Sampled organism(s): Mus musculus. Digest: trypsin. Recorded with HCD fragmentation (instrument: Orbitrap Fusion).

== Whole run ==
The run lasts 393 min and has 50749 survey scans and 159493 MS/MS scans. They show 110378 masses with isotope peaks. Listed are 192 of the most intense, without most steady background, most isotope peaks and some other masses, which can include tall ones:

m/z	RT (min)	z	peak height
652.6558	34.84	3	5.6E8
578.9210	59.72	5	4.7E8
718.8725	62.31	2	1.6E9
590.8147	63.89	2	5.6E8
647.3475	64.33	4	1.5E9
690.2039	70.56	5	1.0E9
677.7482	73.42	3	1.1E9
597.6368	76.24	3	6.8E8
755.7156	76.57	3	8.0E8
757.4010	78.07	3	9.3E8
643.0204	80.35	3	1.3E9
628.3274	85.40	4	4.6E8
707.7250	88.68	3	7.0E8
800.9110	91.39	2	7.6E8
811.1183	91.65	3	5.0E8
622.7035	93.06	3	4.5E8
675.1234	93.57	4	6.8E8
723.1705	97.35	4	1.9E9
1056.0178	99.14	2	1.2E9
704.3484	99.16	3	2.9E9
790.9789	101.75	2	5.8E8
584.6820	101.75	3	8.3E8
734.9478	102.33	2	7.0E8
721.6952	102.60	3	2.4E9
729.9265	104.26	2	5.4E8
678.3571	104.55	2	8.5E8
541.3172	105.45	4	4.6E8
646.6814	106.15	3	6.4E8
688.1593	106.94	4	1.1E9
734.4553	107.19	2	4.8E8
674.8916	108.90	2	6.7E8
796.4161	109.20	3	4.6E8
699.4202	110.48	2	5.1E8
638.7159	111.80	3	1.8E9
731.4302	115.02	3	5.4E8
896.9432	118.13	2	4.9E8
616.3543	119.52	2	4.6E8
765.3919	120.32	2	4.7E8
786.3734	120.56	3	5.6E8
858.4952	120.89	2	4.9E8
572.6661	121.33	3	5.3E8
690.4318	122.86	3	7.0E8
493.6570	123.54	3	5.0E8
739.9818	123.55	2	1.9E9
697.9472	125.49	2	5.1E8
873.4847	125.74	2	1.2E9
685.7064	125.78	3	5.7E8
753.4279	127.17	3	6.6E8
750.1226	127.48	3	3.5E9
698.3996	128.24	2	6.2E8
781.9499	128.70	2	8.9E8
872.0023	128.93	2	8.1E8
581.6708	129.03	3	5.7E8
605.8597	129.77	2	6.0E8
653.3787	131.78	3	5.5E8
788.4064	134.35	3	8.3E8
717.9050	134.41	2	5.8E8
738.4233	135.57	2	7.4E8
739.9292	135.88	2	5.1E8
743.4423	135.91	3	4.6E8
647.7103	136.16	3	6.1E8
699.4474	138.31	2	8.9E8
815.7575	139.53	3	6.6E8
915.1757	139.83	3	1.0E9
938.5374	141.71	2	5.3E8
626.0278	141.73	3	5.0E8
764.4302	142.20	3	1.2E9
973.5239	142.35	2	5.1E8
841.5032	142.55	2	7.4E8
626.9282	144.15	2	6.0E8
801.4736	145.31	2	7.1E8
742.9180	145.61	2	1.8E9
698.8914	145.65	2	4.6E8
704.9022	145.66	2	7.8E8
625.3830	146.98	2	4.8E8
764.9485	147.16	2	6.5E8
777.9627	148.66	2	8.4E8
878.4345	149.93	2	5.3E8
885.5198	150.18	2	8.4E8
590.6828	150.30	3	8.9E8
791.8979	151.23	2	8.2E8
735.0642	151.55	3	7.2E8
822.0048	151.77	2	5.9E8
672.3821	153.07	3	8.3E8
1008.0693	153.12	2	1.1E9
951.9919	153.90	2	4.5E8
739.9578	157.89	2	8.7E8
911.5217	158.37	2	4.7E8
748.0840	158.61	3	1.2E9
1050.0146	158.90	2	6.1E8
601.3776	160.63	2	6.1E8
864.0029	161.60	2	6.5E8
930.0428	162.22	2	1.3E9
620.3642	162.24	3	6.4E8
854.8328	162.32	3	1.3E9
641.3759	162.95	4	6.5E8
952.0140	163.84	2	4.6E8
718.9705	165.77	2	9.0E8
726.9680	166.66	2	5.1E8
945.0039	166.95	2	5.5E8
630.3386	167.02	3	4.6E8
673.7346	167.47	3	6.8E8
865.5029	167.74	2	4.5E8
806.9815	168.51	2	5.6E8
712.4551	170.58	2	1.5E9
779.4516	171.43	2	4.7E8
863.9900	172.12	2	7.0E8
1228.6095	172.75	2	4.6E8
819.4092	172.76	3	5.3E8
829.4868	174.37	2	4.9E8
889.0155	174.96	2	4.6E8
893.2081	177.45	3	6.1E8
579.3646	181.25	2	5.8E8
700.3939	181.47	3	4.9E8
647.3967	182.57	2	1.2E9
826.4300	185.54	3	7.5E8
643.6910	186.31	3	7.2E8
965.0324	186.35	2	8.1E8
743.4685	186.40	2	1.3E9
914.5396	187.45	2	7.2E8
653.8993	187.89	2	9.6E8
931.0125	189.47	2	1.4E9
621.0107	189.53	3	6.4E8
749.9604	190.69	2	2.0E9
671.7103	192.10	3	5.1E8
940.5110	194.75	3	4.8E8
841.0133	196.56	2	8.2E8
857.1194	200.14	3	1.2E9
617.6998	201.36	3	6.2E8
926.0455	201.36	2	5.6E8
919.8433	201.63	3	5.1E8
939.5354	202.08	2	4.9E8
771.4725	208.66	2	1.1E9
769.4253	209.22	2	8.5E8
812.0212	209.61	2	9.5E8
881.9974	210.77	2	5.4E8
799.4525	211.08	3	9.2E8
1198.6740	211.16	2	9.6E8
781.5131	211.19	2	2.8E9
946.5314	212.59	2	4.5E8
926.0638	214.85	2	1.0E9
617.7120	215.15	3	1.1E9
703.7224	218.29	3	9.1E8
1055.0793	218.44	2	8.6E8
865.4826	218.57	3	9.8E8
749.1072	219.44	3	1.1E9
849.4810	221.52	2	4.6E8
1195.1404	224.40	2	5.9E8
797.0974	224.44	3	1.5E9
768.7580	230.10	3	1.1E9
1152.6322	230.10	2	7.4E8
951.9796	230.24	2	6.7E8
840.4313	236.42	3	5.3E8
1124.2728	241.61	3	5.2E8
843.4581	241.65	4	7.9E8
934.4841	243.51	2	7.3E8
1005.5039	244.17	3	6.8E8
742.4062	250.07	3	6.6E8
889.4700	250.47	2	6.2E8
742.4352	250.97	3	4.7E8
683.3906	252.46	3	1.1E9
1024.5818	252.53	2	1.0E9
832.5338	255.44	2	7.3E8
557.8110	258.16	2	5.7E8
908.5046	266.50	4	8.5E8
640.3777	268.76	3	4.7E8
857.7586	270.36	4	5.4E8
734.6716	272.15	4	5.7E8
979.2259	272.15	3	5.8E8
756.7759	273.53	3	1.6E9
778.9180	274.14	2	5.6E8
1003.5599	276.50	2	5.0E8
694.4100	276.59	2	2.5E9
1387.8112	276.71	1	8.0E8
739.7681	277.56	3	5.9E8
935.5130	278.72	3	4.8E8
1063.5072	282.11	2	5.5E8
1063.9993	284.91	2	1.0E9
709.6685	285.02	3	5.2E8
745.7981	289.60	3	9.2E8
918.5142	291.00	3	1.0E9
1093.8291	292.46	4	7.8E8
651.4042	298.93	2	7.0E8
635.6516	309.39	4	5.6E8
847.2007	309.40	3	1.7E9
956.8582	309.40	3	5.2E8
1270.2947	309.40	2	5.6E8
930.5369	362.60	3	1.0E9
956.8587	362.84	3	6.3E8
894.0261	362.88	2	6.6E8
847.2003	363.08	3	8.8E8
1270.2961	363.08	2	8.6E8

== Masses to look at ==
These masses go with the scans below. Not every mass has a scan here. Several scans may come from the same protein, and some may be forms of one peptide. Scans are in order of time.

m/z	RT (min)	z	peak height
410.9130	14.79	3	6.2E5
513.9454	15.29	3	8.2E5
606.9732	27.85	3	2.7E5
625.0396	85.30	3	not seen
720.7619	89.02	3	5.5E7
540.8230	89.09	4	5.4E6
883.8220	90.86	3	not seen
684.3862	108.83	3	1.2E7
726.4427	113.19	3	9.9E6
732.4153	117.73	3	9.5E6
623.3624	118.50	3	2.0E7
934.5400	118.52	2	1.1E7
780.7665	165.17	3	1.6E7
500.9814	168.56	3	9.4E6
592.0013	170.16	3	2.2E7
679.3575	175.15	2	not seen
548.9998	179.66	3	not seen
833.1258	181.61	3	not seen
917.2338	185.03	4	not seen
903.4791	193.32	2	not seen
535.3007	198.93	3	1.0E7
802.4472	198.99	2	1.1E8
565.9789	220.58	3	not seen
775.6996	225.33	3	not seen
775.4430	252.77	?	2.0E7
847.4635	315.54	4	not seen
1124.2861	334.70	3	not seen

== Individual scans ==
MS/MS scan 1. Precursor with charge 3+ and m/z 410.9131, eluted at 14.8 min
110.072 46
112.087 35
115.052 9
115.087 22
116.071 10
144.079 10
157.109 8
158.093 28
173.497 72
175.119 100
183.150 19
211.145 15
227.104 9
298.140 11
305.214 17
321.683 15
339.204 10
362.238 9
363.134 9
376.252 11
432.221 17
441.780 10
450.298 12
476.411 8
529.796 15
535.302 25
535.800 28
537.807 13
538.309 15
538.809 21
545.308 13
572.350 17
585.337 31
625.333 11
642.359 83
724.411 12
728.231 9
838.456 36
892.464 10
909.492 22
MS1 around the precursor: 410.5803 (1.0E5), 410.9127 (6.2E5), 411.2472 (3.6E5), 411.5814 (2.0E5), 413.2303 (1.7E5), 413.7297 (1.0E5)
Suggested sequence: [+304.2071]-AGRPLQER [90%]
Interpreted peaks: 175.119 = y1, 432.221 = y3, 545.308 = y4, 642.359 = y5, 321.683 = y5^2, 376.252 = b1, 157.109 = y1-18, 158.093 = y1-17, 625.333 = y5-17, 838.456 = y7-17, 572.350 = b3-17, 339.204 = int(PLQ), 112.087 = R-17 immonium, 305.214 = intact tag

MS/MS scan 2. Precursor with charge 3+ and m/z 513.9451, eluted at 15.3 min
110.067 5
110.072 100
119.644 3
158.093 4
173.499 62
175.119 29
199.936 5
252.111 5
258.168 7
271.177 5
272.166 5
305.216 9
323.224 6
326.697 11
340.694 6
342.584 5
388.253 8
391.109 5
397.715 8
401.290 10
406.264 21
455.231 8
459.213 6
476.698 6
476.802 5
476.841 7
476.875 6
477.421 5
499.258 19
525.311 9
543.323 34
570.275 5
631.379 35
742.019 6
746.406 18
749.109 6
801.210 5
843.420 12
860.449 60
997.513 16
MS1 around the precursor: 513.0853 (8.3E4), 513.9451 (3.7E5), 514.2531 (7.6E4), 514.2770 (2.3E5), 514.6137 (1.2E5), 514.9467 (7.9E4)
Suggested sequence: [+304.2071]-THHNDTELIR [99%]
Interpreted peaks: 175.119 = y1, 401.290 = y3, 631.379 = y5, 746.406 = y6, 860.449 = y7, 997.513 = y8, 499.258 = y8^2, 406.264 = b1, 543.323 = b2, 272.166 = b2^2, 340.694 = b3^2, 397.715 = b4^2, 455.231 = b5^2, 570.275 = b7^2, 158.093 = y1-17, 271.177 = y2-17, 843.420 = y7-17, 525.311 = b2-18, 252.111 = int(HN), 459.213 = int(DTEL), 110.072 = H immonium, 305.216 = intact tag

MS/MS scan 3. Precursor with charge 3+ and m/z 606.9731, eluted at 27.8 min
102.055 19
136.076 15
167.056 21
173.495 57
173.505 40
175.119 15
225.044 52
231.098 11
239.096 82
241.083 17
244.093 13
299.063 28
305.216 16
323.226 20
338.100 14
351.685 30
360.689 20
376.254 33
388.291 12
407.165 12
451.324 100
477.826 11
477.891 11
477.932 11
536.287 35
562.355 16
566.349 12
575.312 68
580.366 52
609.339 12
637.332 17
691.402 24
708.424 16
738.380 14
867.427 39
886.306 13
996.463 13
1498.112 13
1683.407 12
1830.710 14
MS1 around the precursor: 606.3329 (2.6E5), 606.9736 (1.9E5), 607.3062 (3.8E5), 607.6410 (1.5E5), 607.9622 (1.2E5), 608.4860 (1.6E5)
Suggested sequence: [+304.2071]-AC[+57.0215]TTEEDQEK[+304.2071] [99%]
Interpreted peaks: 451.324 = y1, 580.366 = y2, 708.424 = y3, 376.254 = b1, 536.287 = b2, 637.332 = b3, 738.380 = b4, 867.427 = b5, 996.463 = b6, 562.355 = y2-18, 691.402 = y3-17, 609.339 = a3, 102.055 = E immonium, 305.216 = intact tag

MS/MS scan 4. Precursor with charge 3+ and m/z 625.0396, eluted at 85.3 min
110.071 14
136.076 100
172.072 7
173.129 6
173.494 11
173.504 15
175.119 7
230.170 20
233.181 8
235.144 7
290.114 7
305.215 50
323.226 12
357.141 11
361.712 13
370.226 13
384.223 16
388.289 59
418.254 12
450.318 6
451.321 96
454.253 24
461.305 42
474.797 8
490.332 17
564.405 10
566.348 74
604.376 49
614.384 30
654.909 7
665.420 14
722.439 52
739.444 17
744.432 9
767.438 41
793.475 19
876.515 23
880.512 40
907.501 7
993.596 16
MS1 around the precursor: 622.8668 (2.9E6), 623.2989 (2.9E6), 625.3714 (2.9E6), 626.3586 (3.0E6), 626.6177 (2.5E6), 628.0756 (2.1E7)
Suggested sequence: K[+304.2071]GNYILSAGVDK[+304.2071] [90%]; else [+304.2071]-KGNYILSAGVDK[+304.2071] [5%]
Interpreted peaks for the first candidate: 451.321 = y1, 566.348 = y2, 665.420 = y3, 722.439 = y4, 793.475 = y5, 490.332 = b2, 604.376 = b3, 767.438 = b4, 384.223 = b4^2, 739.444 = a4, 172.072 = int(GN), 136.076 = Y immonium, 305.215 = intact tag

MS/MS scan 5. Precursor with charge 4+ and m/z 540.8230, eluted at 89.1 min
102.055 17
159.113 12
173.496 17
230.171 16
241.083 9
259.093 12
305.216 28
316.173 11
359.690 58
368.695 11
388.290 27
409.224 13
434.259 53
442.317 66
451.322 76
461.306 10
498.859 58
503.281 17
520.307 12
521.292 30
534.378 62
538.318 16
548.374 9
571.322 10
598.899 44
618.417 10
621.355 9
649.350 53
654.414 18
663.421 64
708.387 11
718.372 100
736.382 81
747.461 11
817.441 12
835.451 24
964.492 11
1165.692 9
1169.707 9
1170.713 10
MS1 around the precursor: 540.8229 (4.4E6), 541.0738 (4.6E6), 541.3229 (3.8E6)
Suggested sequence: [+304.2071]-ESQSVEEALK[+304.2071]K[+304.2071] [99%]
Interpreted peaks: 451.322 = y1, 442.317 = y2^2, 498.859 = y3^2, 534.378 = y4^2, 598.899 = y5^2, 663.421 = y6^2, 434.259 = b1, 521.292 = b2, 649.350 = b3, 736.382 = b4, 835.451 = b5, 964.492 = b6, 654.414 = y6-18^2, 747.461 = y8-18^2, 503.281 = b2-18, 718.372 = b4-18, 817.441 = b5-18, 621.355 = a3, 708.387 = a4, 241.083 = int(EE-18), 259.093 = int(EE), 102.055 = E immonium, 305.216 = intact tag

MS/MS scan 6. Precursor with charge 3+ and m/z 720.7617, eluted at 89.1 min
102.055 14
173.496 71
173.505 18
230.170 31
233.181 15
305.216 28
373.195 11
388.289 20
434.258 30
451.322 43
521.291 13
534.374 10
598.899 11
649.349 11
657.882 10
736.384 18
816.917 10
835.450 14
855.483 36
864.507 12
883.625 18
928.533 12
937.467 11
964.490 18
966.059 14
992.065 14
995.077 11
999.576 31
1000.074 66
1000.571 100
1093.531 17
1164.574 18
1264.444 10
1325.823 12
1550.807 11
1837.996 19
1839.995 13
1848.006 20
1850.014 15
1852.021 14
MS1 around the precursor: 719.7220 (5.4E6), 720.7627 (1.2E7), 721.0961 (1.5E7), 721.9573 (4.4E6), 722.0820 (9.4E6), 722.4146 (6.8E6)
The same neutral mass as scan 5, in a different charge state and at about the same time. Shared peaks include scan 5's b2, b3, b4, b5, b6, y1, y4^2 and y5^2.
Suggested sequence: [+304.2071]-ESQSVEEALK[+304.2071]K[+304.2071] [99%]
Interpreted peaks: 451.322 = y1, 883.625 = y2, 534.374 = y4^2, 598.899 = y5^2, 1325.823 = y6, 434.258 = b1, 521.291 = b2, 649.349 = b3, 736.384 = b4, 835.450 = b5, 964.490 = b6, 1093.531 = b7, 1164.574 = b8, 855.483 = b10^2, 102.055 = E immonium, 305.216 = intact tag

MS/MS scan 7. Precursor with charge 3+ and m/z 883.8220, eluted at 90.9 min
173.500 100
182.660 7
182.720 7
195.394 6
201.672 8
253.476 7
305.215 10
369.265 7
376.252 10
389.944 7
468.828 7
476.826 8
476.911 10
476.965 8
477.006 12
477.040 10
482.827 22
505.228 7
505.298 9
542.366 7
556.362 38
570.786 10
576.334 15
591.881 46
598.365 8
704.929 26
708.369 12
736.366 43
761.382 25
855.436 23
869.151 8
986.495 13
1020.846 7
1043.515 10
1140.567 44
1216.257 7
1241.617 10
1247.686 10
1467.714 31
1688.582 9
Suggested sequence: [+304.2071]-K[+304.2071]VQFAPETPGPQPSAETTR [99%]
Interpreted peaks: 761.382 = y7, 986.495 = y9, 1043.515 = y10, 1140.567 = y11, 570.786 = y11^2, 1241.617 = y12, 1467.714 = y14, 369.265 = b1^2, 482.827 = b3^2, 556.362 = b4^2, 591.881 = b5^2, 704.929 = b7^2, 305.215 = intact tag

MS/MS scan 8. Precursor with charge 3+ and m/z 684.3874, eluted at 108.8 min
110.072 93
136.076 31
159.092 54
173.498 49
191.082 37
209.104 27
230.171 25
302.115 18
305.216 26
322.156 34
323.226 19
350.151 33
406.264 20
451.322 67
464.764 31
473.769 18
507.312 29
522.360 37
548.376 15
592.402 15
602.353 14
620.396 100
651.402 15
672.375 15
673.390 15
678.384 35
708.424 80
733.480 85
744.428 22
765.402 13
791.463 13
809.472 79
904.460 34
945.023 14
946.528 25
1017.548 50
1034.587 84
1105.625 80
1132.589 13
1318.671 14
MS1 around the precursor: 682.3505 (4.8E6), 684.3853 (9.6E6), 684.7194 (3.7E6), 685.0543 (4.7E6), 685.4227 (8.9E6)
Suggested sequence: [+304.2071]-TTIIWDAHTGEAK[+304.2071] [99%]
Interpreted peaks: 451.322 = y1, 522.360 = y2, 651.402 = y3, 708.424 = y4, 809.472 = y5, 946.528 = y6, 473.769 = y6^2, 1132.589 = y8, 1318.671 = y9, 406.264 = b1, 507.312 = b2, 620.396 = b3, 733.480 = b4, 1034.587 = b6, 1105.625 = b7, 672.375 = b9^2, 765.402 = b11^2, 791.463 = y5-18, 464.764 = y6-18^2, 592.402 = a3, 678.384 = prec-18^3, 209.104 = int(AH), 302.115 = int(WD), 110.072 = H immonium, 159.092 = W immonium, 305.216 = intact tag

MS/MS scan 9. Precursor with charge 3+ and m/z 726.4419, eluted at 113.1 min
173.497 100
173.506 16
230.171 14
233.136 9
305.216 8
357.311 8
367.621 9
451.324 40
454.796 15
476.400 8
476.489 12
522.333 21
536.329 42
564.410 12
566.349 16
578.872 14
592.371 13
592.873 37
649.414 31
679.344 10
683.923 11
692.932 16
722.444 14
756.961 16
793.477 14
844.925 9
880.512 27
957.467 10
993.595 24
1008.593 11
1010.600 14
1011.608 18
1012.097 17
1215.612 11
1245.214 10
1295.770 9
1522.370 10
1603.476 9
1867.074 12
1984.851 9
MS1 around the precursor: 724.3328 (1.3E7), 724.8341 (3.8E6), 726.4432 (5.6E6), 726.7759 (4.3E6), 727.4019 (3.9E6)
Compared with scan 4, this peptide measures about 304.21 Da heavier. Shared peaks include that scan's y1, y2, y4 and y5. Shifted by that mass, divided by the ion's charge: scan 4's b4^2 to 536.329.
Suggested sequence: [+304.2071]-K[+304.2071]GNYILSAGVDK[+304.2071] [99%]
Interpreted peaks: 451.324 = y1, 566.349 = y2, 722.444 = y4, 793.477 = y5, 880.512 = y6, 993.595 = y7, 454.796 = b3^2, 536.329 = b4^2, 592.873 = b5^2, 649.414 = b6^2, 692.932 = b7^2, 756.961 = b9^2, 683.923 = b7-18^2, 305.216 = intact tag

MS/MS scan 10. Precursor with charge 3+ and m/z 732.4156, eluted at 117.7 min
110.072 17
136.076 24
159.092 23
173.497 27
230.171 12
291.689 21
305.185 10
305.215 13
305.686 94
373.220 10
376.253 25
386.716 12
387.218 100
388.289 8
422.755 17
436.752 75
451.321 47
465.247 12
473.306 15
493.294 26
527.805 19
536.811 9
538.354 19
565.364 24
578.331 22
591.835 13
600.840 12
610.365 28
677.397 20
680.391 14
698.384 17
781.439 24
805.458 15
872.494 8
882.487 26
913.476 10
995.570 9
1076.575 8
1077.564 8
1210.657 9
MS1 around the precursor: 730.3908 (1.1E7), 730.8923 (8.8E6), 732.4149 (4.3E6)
Suggested sequence: [+304.2071]-APHYVLSQLTTDNK[+304.2071] [99%]
Interpreted peaks: 451.321 = y1, 565.364 = y2, 680.391 = y3, 781.439 = y4, 882.487 = y5, 995.570 = y6, 1210.657 = y8, 376.253 = b1, 473.306 = b2, 610.365 = b3, 305.686 = b3^2, 387.218 = b4^2, 872.494 = b5, 436.752 = b5^2, 493.294 = b6^2, 536.811 = b7^2, 600.840 = b8^2, 527.805 = b7-18^2, 591.835 = b8-18^2, 110.072 = H immonium, 136.076 = Y immonium, 305.215 = intact tag
Further peaks fit a co-eluting peptide: [+304.2071]-C[+57.0215]IVQTTSWSQC[+57.0215]SK[+304.2071] [z=3] - 538.354 = y2, 578.331 = b2, 677.397 = b3, 698.384 = y3, 805.458 = b4, 913.476 = y5

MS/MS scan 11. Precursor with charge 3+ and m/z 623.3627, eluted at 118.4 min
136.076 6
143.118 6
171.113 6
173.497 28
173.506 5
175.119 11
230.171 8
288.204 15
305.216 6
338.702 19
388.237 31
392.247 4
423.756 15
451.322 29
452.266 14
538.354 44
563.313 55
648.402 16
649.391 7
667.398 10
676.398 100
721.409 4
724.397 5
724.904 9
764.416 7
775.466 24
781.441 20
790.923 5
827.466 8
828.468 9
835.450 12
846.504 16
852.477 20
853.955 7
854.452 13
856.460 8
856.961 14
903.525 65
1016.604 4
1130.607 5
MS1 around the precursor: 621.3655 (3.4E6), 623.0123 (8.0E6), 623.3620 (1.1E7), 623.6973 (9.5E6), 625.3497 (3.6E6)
Suggested sequence: [+304.2071]-SGNIVAGIANESK[+304.2071] [99%]
Interpreted peaks: 451.322 = y1, 538.354 = y2, 667.398 = y3, 781.441 = y4, 852.477 = y5, 392.247 = b1, 563.313 = b3, 676.398 = b4, 775.466 = b5, 846.504 = b6, 903.525 = b7, 1016.604 = b8, 649.391 = y3-18, 764.416 = y4-17, 835.450 = y5-17, 648.402 = a4, 143.118 = int(VA-28), 171.113 = int(VA), 305.216 = intact tag

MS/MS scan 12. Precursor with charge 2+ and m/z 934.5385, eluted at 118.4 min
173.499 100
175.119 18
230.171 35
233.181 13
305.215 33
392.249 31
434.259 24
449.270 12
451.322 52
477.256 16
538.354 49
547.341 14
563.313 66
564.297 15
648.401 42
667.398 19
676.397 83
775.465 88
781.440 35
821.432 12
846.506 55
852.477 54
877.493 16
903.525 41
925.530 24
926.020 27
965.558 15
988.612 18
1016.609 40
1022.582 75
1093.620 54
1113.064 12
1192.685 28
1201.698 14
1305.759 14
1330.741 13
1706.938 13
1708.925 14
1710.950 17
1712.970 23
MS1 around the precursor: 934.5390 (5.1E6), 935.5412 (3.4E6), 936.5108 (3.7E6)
The same neutral mass as scan 11, in a different charge state and at about the same time. Recurring here: that scan's b6, b7, b8, y1, y2, y3, y4 and y5.
Suggested sequence: [+304.2071]-SGNIVAGIANESK[+304.2071] [99%]
Interpreted peaks: 451.322 = y1, 538.354 = y2, 667.398 = y3, 781.440 = y4, 852.477 = y5, 965.558 = y6, 1022.582 = y7, 1093.620 = y8, 1192.685 = y9, 392.249 = b1, 449.270 = b2, 563.313 = b3, 676.397 = b4, 775.465 = b5, 846.506 = b6, 903.525 = b7, 1016.609 = b8, 1201.698 = b10, 1330.741 = b11, 648.401 = a4, 988.612 = a8, 925.530 = prec-18^2, 305.215 = intact tag

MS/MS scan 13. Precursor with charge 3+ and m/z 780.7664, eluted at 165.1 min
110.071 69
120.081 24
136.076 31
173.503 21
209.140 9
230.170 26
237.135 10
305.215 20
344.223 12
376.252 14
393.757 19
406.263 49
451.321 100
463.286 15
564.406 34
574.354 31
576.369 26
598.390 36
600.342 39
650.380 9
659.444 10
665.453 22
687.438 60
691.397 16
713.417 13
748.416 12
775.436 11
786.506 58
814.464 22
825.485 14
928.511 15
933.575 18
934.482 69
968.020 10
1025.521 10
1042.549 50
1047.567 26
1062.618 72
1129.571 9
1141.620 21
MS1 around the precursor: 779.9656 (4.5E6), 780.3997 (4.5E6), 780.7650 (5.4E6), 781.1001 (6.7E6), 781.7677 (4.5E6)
Suggested sequence: [+304.2071]-TPALVFEHVNNTDFK[+304.2071] [99%]
Interpreted peaks: 451.321 = y1, 598.390 = y2, 713.417 = y3, 814.464 = y4, 928.511 = y5, 1042.549 = y6, 1141.620 = y7, 968.020 = y14^2, 406.263 = b1, 574.354 = b3, 687.438 = b4, 786.506 = b5, 933.575 = b6, 1062.618 = b7, 600.342 = b8^2, 1025.521 = y6-17, 659.444 = a4, 209.140 = int(HV-28), 237.135 = int(HV), 110.071 = H immonium, 120.081 = F immonium, 305.215 = intact tag

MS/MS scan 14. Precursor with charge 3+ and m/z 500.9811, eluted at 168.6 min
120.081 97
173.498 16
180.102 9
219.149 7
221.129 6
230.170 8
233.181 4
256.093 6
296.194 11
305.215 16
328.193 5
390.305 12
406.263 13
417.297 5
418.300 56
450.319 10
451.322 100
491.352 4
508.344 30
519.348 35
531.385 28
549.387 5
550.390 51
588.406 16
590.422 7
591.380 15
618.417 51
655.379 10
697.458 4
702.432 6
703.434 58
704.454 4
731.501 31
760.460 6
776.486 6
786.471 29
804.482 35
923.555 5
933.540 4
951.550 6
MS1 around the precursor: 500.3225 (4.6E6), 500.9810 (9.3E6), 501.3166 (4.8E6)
Suggested sequence: [+304.2071]-IIGDTFVK[+304.2071] [99%]
Interpreted peaks: 451.322 = y1, 550.390 = y2, 697.458 = y3, 418.300 = b1, 531.385 = b2, 588.406 = b3, 703.434 = b4, 804.482 = b5, 951.550 = b6, 786.471 = b5-18, 933.540 = b6-18, 390.305 = a1, 776.486 = a5, 923.555 = a6, 120.081 = F immonium, 305.215 = intact tag

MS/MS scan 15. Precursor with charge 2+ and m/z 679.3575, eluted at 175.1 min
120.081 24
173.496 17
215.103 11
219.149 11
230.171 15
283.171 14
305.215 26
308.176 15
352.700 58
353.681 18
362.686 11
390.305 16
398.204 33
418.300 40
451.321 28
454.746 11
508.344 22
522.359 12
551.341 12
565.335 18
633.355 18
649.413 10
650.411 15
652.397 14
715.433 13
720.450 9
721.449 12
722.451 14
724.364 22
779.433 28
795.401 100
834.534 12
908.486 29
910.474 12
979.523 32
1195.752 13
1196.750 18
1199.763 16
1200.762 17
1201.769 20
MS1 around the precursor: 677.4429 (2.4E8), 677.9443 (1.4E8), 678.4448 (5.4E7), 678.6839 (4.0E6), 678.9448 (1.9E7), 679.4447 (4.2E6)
Suggested sequence: [+304.2071]-TASC[+57.0215]ALAFVN [80%]; else none of these [20%]
Interpreted peaks: 724.364 = b4, 795.401 = b5, 908.486 = b6, 979.523 = b7, 215.103 = y2-17, 120.081 = F immonium, 305.215 = intact tag

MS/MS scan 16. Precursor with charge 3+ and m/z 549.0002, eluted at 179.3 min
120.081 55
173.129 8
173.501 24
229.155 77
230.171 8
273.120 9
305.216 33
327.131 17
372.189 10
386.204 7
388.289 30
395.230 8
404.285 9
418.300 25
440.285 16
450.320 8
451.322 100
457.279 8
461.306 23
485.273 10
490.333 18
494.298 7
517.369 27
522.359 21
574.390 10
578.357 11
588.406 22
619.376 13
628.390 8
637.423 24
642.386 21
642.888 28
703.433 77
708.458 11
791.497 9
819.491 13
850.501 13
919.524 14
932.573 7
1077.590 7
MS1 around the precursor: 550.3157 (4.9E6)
Suggested sequence: [+304.2071]-IVADFSASVK[+304.2071] [99%]
Interpreted peaks: 451.322 = y1, 637.423 = y3, 708.458 = y4, 418.300 = b1, 517.369 = b2, 588.406 = b3, 703.433 = b4, 850.501 = b5, 919.524 = b6-18, 1077.590 = b8-18, 120.081 = F immonium, 305.216 = intact tag

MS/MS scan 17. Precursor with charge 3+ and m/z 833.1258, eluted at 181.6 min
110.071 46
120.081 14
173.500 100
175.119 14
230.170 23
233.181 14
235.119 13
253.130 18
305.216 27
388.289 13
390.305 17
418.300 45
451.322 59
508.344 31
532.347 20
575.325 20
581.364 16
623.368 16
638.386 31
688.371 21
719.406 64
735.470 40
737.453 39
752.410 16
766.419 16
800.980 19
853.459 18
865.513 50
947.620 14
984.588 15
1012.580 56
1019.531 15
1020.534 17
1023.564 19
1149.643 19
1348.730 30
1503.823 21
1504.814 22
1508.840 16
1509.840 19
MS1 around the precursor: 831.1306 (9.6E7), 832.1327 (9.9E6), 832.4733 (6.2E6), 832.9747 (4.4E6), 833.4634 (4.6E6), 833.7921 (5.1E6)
Suggested sequence: [+304.2071]-LYGVQFHPEVGLTEN[+0.9840]GK[+304.2071] [99%]
Interpreted peaks: 451.322 = y1, 508.344 = y2, 623.368 = y3, 752.410 = y4, 853.459 = y5, 1023.564 = y7, 1348.730 = y10, 418.300 = b1, 581.364 = b2, 638.386 = b3, 737.453 = b4, 865.513 = b5, 1012.580 = b6, 1149.643 = b7, 575.325 = b7^2, 688.371 = b9^2, 766.419 = b11^2, 390.305 = a1, 984.588 = a6, 235.119 = int(HP), 110.071 = H immonium, 120.081 = F immonium, 305.216 = intact tag

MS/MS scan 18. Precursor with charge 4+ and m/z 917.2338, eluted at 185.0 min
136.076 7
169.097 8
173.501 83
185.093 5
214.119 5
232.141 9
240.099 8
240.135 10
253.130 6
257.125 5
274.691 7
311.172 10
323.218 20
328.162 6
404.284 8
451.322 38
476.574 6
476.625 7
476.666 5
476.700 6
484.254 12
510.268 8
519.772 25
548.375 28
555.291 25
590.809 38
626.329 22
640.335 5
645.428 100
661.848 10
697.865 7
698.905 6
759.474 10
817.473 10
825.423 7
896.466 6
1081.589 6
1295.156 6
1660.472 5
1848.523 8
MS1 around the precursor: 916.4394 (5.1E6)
Suggested sequence: LAQQQANAAAAAAAAAATATSTAATTPAAAAQQNPPK[+304.2071] [60%]; else none of these [40%]
Interpreted peaks: 451.322 = y1, 548.375 = y2, 274.691 = y2^2, 645.428 = y3, 323.218 = y3^2, 759.474 = y4, 698.905 = y11^2, 640.335 = b6, 825.423 = b8, 896.466 = b9, 214.119 = int(AAA), 240.135 = int(PAA), 257.125 = int(ANA), 311.172 = int(PAAA), 328.162 = int(AQQ), 510.268 = int(PAAAAQ)

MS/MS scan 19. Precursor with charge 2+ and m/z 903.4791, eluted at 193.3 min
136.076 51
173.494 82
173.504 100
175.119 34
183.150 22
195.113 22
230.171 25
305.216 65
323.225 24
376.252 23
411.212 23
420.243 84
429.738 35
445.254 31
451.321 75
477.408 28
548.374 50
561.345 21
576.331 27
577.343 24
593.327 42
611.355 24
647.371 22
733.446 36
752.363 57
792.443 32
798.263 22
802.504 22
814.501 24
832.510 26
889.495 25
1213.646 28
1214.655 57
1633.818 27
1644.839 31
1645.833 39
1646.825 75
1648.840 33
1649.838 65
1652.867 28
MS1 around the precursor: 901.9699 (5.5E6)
Suggested sequence: no reliable match

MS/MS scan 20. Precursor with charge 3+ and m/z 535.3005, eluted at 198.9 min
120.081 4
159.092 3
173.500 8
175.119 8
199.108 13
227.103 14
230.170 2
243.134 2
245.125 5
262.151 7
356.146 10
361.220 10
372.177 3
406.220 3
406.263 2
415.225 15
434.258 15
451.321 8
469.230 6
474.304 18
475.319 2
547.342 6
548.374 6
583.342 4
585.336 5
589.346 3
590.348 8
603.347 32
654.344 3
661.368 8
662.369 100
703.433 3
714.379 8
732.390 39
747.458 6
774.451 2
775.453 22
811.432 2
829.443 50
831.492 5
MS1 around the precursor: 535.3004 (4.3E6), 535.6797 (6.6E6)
Suggested sequence: [+304.2071]-ELDLPEELVSR [99%]
Interpreted peaks: 175.119 = y1, 262.151 = y2, 361.220 = y3, 474.304 = y4, 603.347 = y5, 732.390 = y6, 829.443 = y7, 415.225 = y7^2, 434.258 = b1, 547.342 = b2, 662.369 = b3, 775.453 = b4, 245.125 = y2-17, 585.336 = y5-18, 714.379 = y6-18, 811.432 = y7-18, 406.220 = y7-18^2, 406.263 = a1, 747.458 = a4, 199.108 = int(PE-28), 227.103 = int(PE), 243.134 = int(EL), 356.146 = int(PEE), 372.177 = int(EEL), 469.230 = int(LPEE)

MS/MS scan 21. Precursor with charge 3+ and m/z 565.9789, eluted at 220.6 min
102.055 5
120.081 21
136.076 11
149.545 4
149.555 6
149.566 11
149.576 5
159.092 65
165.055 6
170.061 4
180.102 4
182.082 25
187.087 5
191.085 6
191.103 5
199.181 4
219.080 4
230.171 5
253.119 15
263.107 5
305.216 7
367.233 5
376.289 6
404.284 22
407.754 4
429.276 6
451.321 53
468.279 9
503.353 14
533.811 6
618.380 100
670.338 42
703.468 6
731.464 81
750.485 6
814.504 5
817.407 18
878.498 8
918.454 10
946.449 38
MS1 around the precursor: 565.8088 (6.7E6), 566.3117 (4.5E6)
Suggested sequence: [+304.2071]-YSDFEWLK[+304.2071] [95%]
Interpreted peaks: 451.321 = y1, 750.485 = y3, 468.279 = b1, 670.338 = b3, 817.407 = b4, 946.449 = b5, 367.233 = y3-17^2, 918.454 = a5, 102.055 = E immonium, 120.081 = F immonium, 136.076 = Y immonium, 159.092 = W immonium, 305.216 = intact tag

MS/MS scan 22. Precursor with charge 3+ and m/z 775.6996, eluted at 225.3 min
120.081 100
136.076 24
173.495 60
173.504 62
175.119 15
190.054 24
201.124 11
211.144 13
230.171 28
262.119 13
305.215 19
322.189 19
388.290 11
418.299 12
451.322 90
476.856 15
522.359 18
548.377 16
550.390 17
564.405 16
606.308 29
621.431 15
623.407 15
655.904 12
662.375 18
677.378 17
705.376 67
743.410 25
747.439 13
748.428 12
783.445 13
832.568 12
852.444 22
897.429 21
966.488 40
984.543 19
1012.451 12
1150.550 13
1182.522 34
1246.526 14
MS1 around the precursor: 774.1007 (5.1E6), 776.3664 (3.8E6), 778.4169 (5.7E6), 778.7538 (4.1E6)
Suggested sequence: [+304.2071]-EDGVFNISM[+15.9949]DNTC[+57.0215]SLFR [99%]
Interpreted peaks: 175.119 = y1, 322.189 = y2, 897.429 = y7, 1012.451 = y8, 1246.526 = y10, 606.308 = b3, 705.376 = b4, 852.444 = b5, 966.488 = b6, 1182.522 = y10-64, 677.378 = a4, 120.081 = F immonium, 305.215 = intact tag

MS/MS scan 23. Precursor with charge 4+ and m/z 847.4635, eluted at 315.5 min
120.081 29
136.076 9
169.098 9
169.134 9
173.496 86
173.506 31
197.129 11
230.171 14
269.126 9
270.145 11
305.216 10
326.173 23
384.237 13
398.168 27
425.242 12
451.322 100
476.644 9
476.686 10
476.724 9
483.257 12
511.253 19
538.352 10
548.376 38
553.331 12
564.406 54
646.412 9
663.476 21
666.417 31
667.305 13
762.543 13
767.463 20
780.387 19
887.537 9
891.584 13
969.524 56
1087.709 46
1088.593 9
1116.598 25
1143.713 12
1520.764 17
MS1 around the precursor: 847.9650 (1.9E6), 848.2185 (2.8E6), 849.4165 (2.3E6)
Suggested sequence: [+304.2071]-TFITSDFM[+15.9949]TGVPATPGNEIPVEVVLK[+304.2071] [90%]
Interpreted peaks: 451.322 = y1, 564.406 = y2, 663.476 = y3, 762.543 = y4, 891.584 = y5, 1087.709 = y7, 553.331 = b2, 666.417 = b3, 767.463 = b4, 969.524 = b6, 1116.598 = b7, 1520.764 = b11, 1088.593 = a7, 169.098 = int(PA), 169.134 = int(VP-28), 197.129 = int(VP), 269.126 = int(PGN), 270.145 = int(PAT), 326.173 = int(PVE), 398.168 = int(PGNE), 425.242 = int(PVEV), 511.253 = int(PGNEI), 120.081 = F immonium, 305.216 = intact tag

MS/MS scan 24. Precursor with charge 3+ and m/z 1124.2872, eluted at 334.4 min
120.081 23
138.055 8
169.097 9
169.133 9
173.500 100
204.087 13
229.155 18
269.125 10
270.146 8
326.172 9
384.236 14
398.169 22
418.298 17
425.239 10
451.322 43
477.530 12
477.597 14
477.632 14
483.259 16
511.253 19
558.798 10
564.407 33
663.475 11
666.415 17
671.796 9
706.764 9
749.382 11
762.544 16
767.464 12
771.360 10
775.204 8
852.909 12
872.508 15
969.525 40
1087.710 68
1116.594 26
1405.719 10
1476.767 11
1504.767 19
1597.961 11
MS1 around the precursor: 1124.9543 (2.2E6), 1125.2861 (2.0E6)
Relative to scan 23, this peptide measures about 15.99 Da lighter. Shared peaks include that scan's b4, b6, b7, y1, y2, y3, y4 and y7. Moved by the same mass: that scan's b11 to 1504.767.
Suggested sequence: [+304.2071]-TFITSDFMTGVPATPGNEIPVEVVLK[+304.2071] [90%]
Interpreted peaks: 451.322 = y1, 564.407 = y2, 663.475 = y3, 762.544 = y4, 1087.710 = y7, 1597.961 = y12, 666.415 = b3, 767.464 = b4, 969.525 = b6, 1116.594 = b7, 1504.767 = b11, 169.097 = int(PA), 269.125 = int(PGN), 270.146 = int(PAT), 326.172 = int(PVE), 398.169 = int(PGNE), 425.239 = int(PVEV), 511.253 = int(PGNEI), 120.081 = F immonium

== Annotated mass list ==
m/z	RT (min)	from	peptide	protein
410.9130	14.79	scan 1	[+304.2071]-AGRPLQER	Cdkn2a
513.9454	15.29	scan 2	[+304.2071]-THHNDTELIR	Gmps
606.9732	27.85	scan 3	[+304.2071]-AC[+57.0215]TTEEDQEK[+304.2071]	Gmps
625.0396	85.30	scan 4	K[+304.2071]GNYILSAGVDK[+304.2071] (site uncertain)	Tbl1x
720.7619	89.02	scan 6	[+304.2071]-ESQSVEEALK[+304.2071]K[+304.2071]	Gmps
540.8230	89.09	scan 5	[+304.2071]-ESQSVEEALK[+304.2071]K[+304.2071]	Gmps
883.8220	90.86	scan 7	[+304.2071]-K[+304.2071]VQFAPETPGPQPSAETTR	Arrb2
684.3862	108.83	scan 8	[+304.2071]-TTIIWDAHTGEAK[+304.2071]	Tbl1x (or a close relative)
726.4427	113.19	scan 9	[+304.2071]-K[+304.2071]GNYILSAGVDK[+304.2071]	Tbl1x
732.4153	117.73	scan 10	[+304.2071]-APHYVLSQLTTDNK[+304.2071]	Nfat5
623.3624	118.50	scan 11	[+304.2071]-SGNIVAGIANESK[+304.2071]	Gmps
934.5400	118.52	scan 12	[+304.2071]-SGNIVAGIANESK[+304.2071]	Gmps
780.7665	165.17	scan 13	[+304.2071]-TPALVFEHVNNTDFK[+304.2071]	Csnk2a1
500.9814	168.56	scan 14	[+304.2071]-IIGDTFVK[+304.2071]	Gmps
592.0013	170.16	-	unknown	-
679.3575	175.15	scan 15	[+304.2071]-TASC[+57.0215]ALAFVN (uncertain)	Cdkn2a, if the peptide is right
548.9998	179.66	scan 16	[+304.2071]-IVADFSASVK[+304.2071]	Gmps
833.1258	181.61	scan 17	[+304.2071]-LYGVQFHPEVGLTEN[+0.9840]GK[+304.2071]	Gmps
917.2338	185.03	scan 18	LAQQQANAAAAAAAAAATATSTAATTPAAAAQQNPPK[+304.2071] (uncertain)	Tbl1x, if the peptide is right
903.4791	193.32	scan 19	unknown	-
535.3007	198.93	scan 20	[+304.2071]-ELDLPEELVSR	Gmps
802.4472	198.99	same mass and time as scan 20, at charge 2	[+304.2071]-ELDLPEELVSR	Gmps
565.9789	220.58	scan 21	[+304.2071]-YSDFEWLK[+304.2071]	Snx12
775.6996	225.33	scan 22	[+304.2071]-EDGVFNISM[+15.9949]DNTC[+57.0215]SLFR	Gmps
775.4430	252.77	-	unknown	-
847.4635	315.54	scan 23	[+304.2071]-TFITSDFM[+15.9949]TGVPATPGNEIPVEVVLK[+304.2071]	Gmps
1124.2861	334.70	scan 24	[+304.2071]-TFITSDFMTGVPATPGNEIPVEVVLK[+304.2071]	Gmps

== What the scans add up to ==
- Scans 2, 3, 5, 6, 11, 12, 14, 16, 17, 20, 22, 23 and 24: 10 peptides of GMP synthase [glutamine-hydrolyzing] (Gmps, Q3THK7). These scans cover residues 125-141, 170-182, 184-200, 279-289, 339-346, 390-399, 425-435, 468-477, 488-497 and 639-664 of its 693 residues.
- Scans 4, 8 and 9: 2 peptides of F-box-like/WD repeat-containing protein TBL1X (Tbl1x, Q9QXE7). These scans cover residues 290-314 of its 527 residues. 1 of the peptides could also come from a close relative. Scan 18 may belong here too.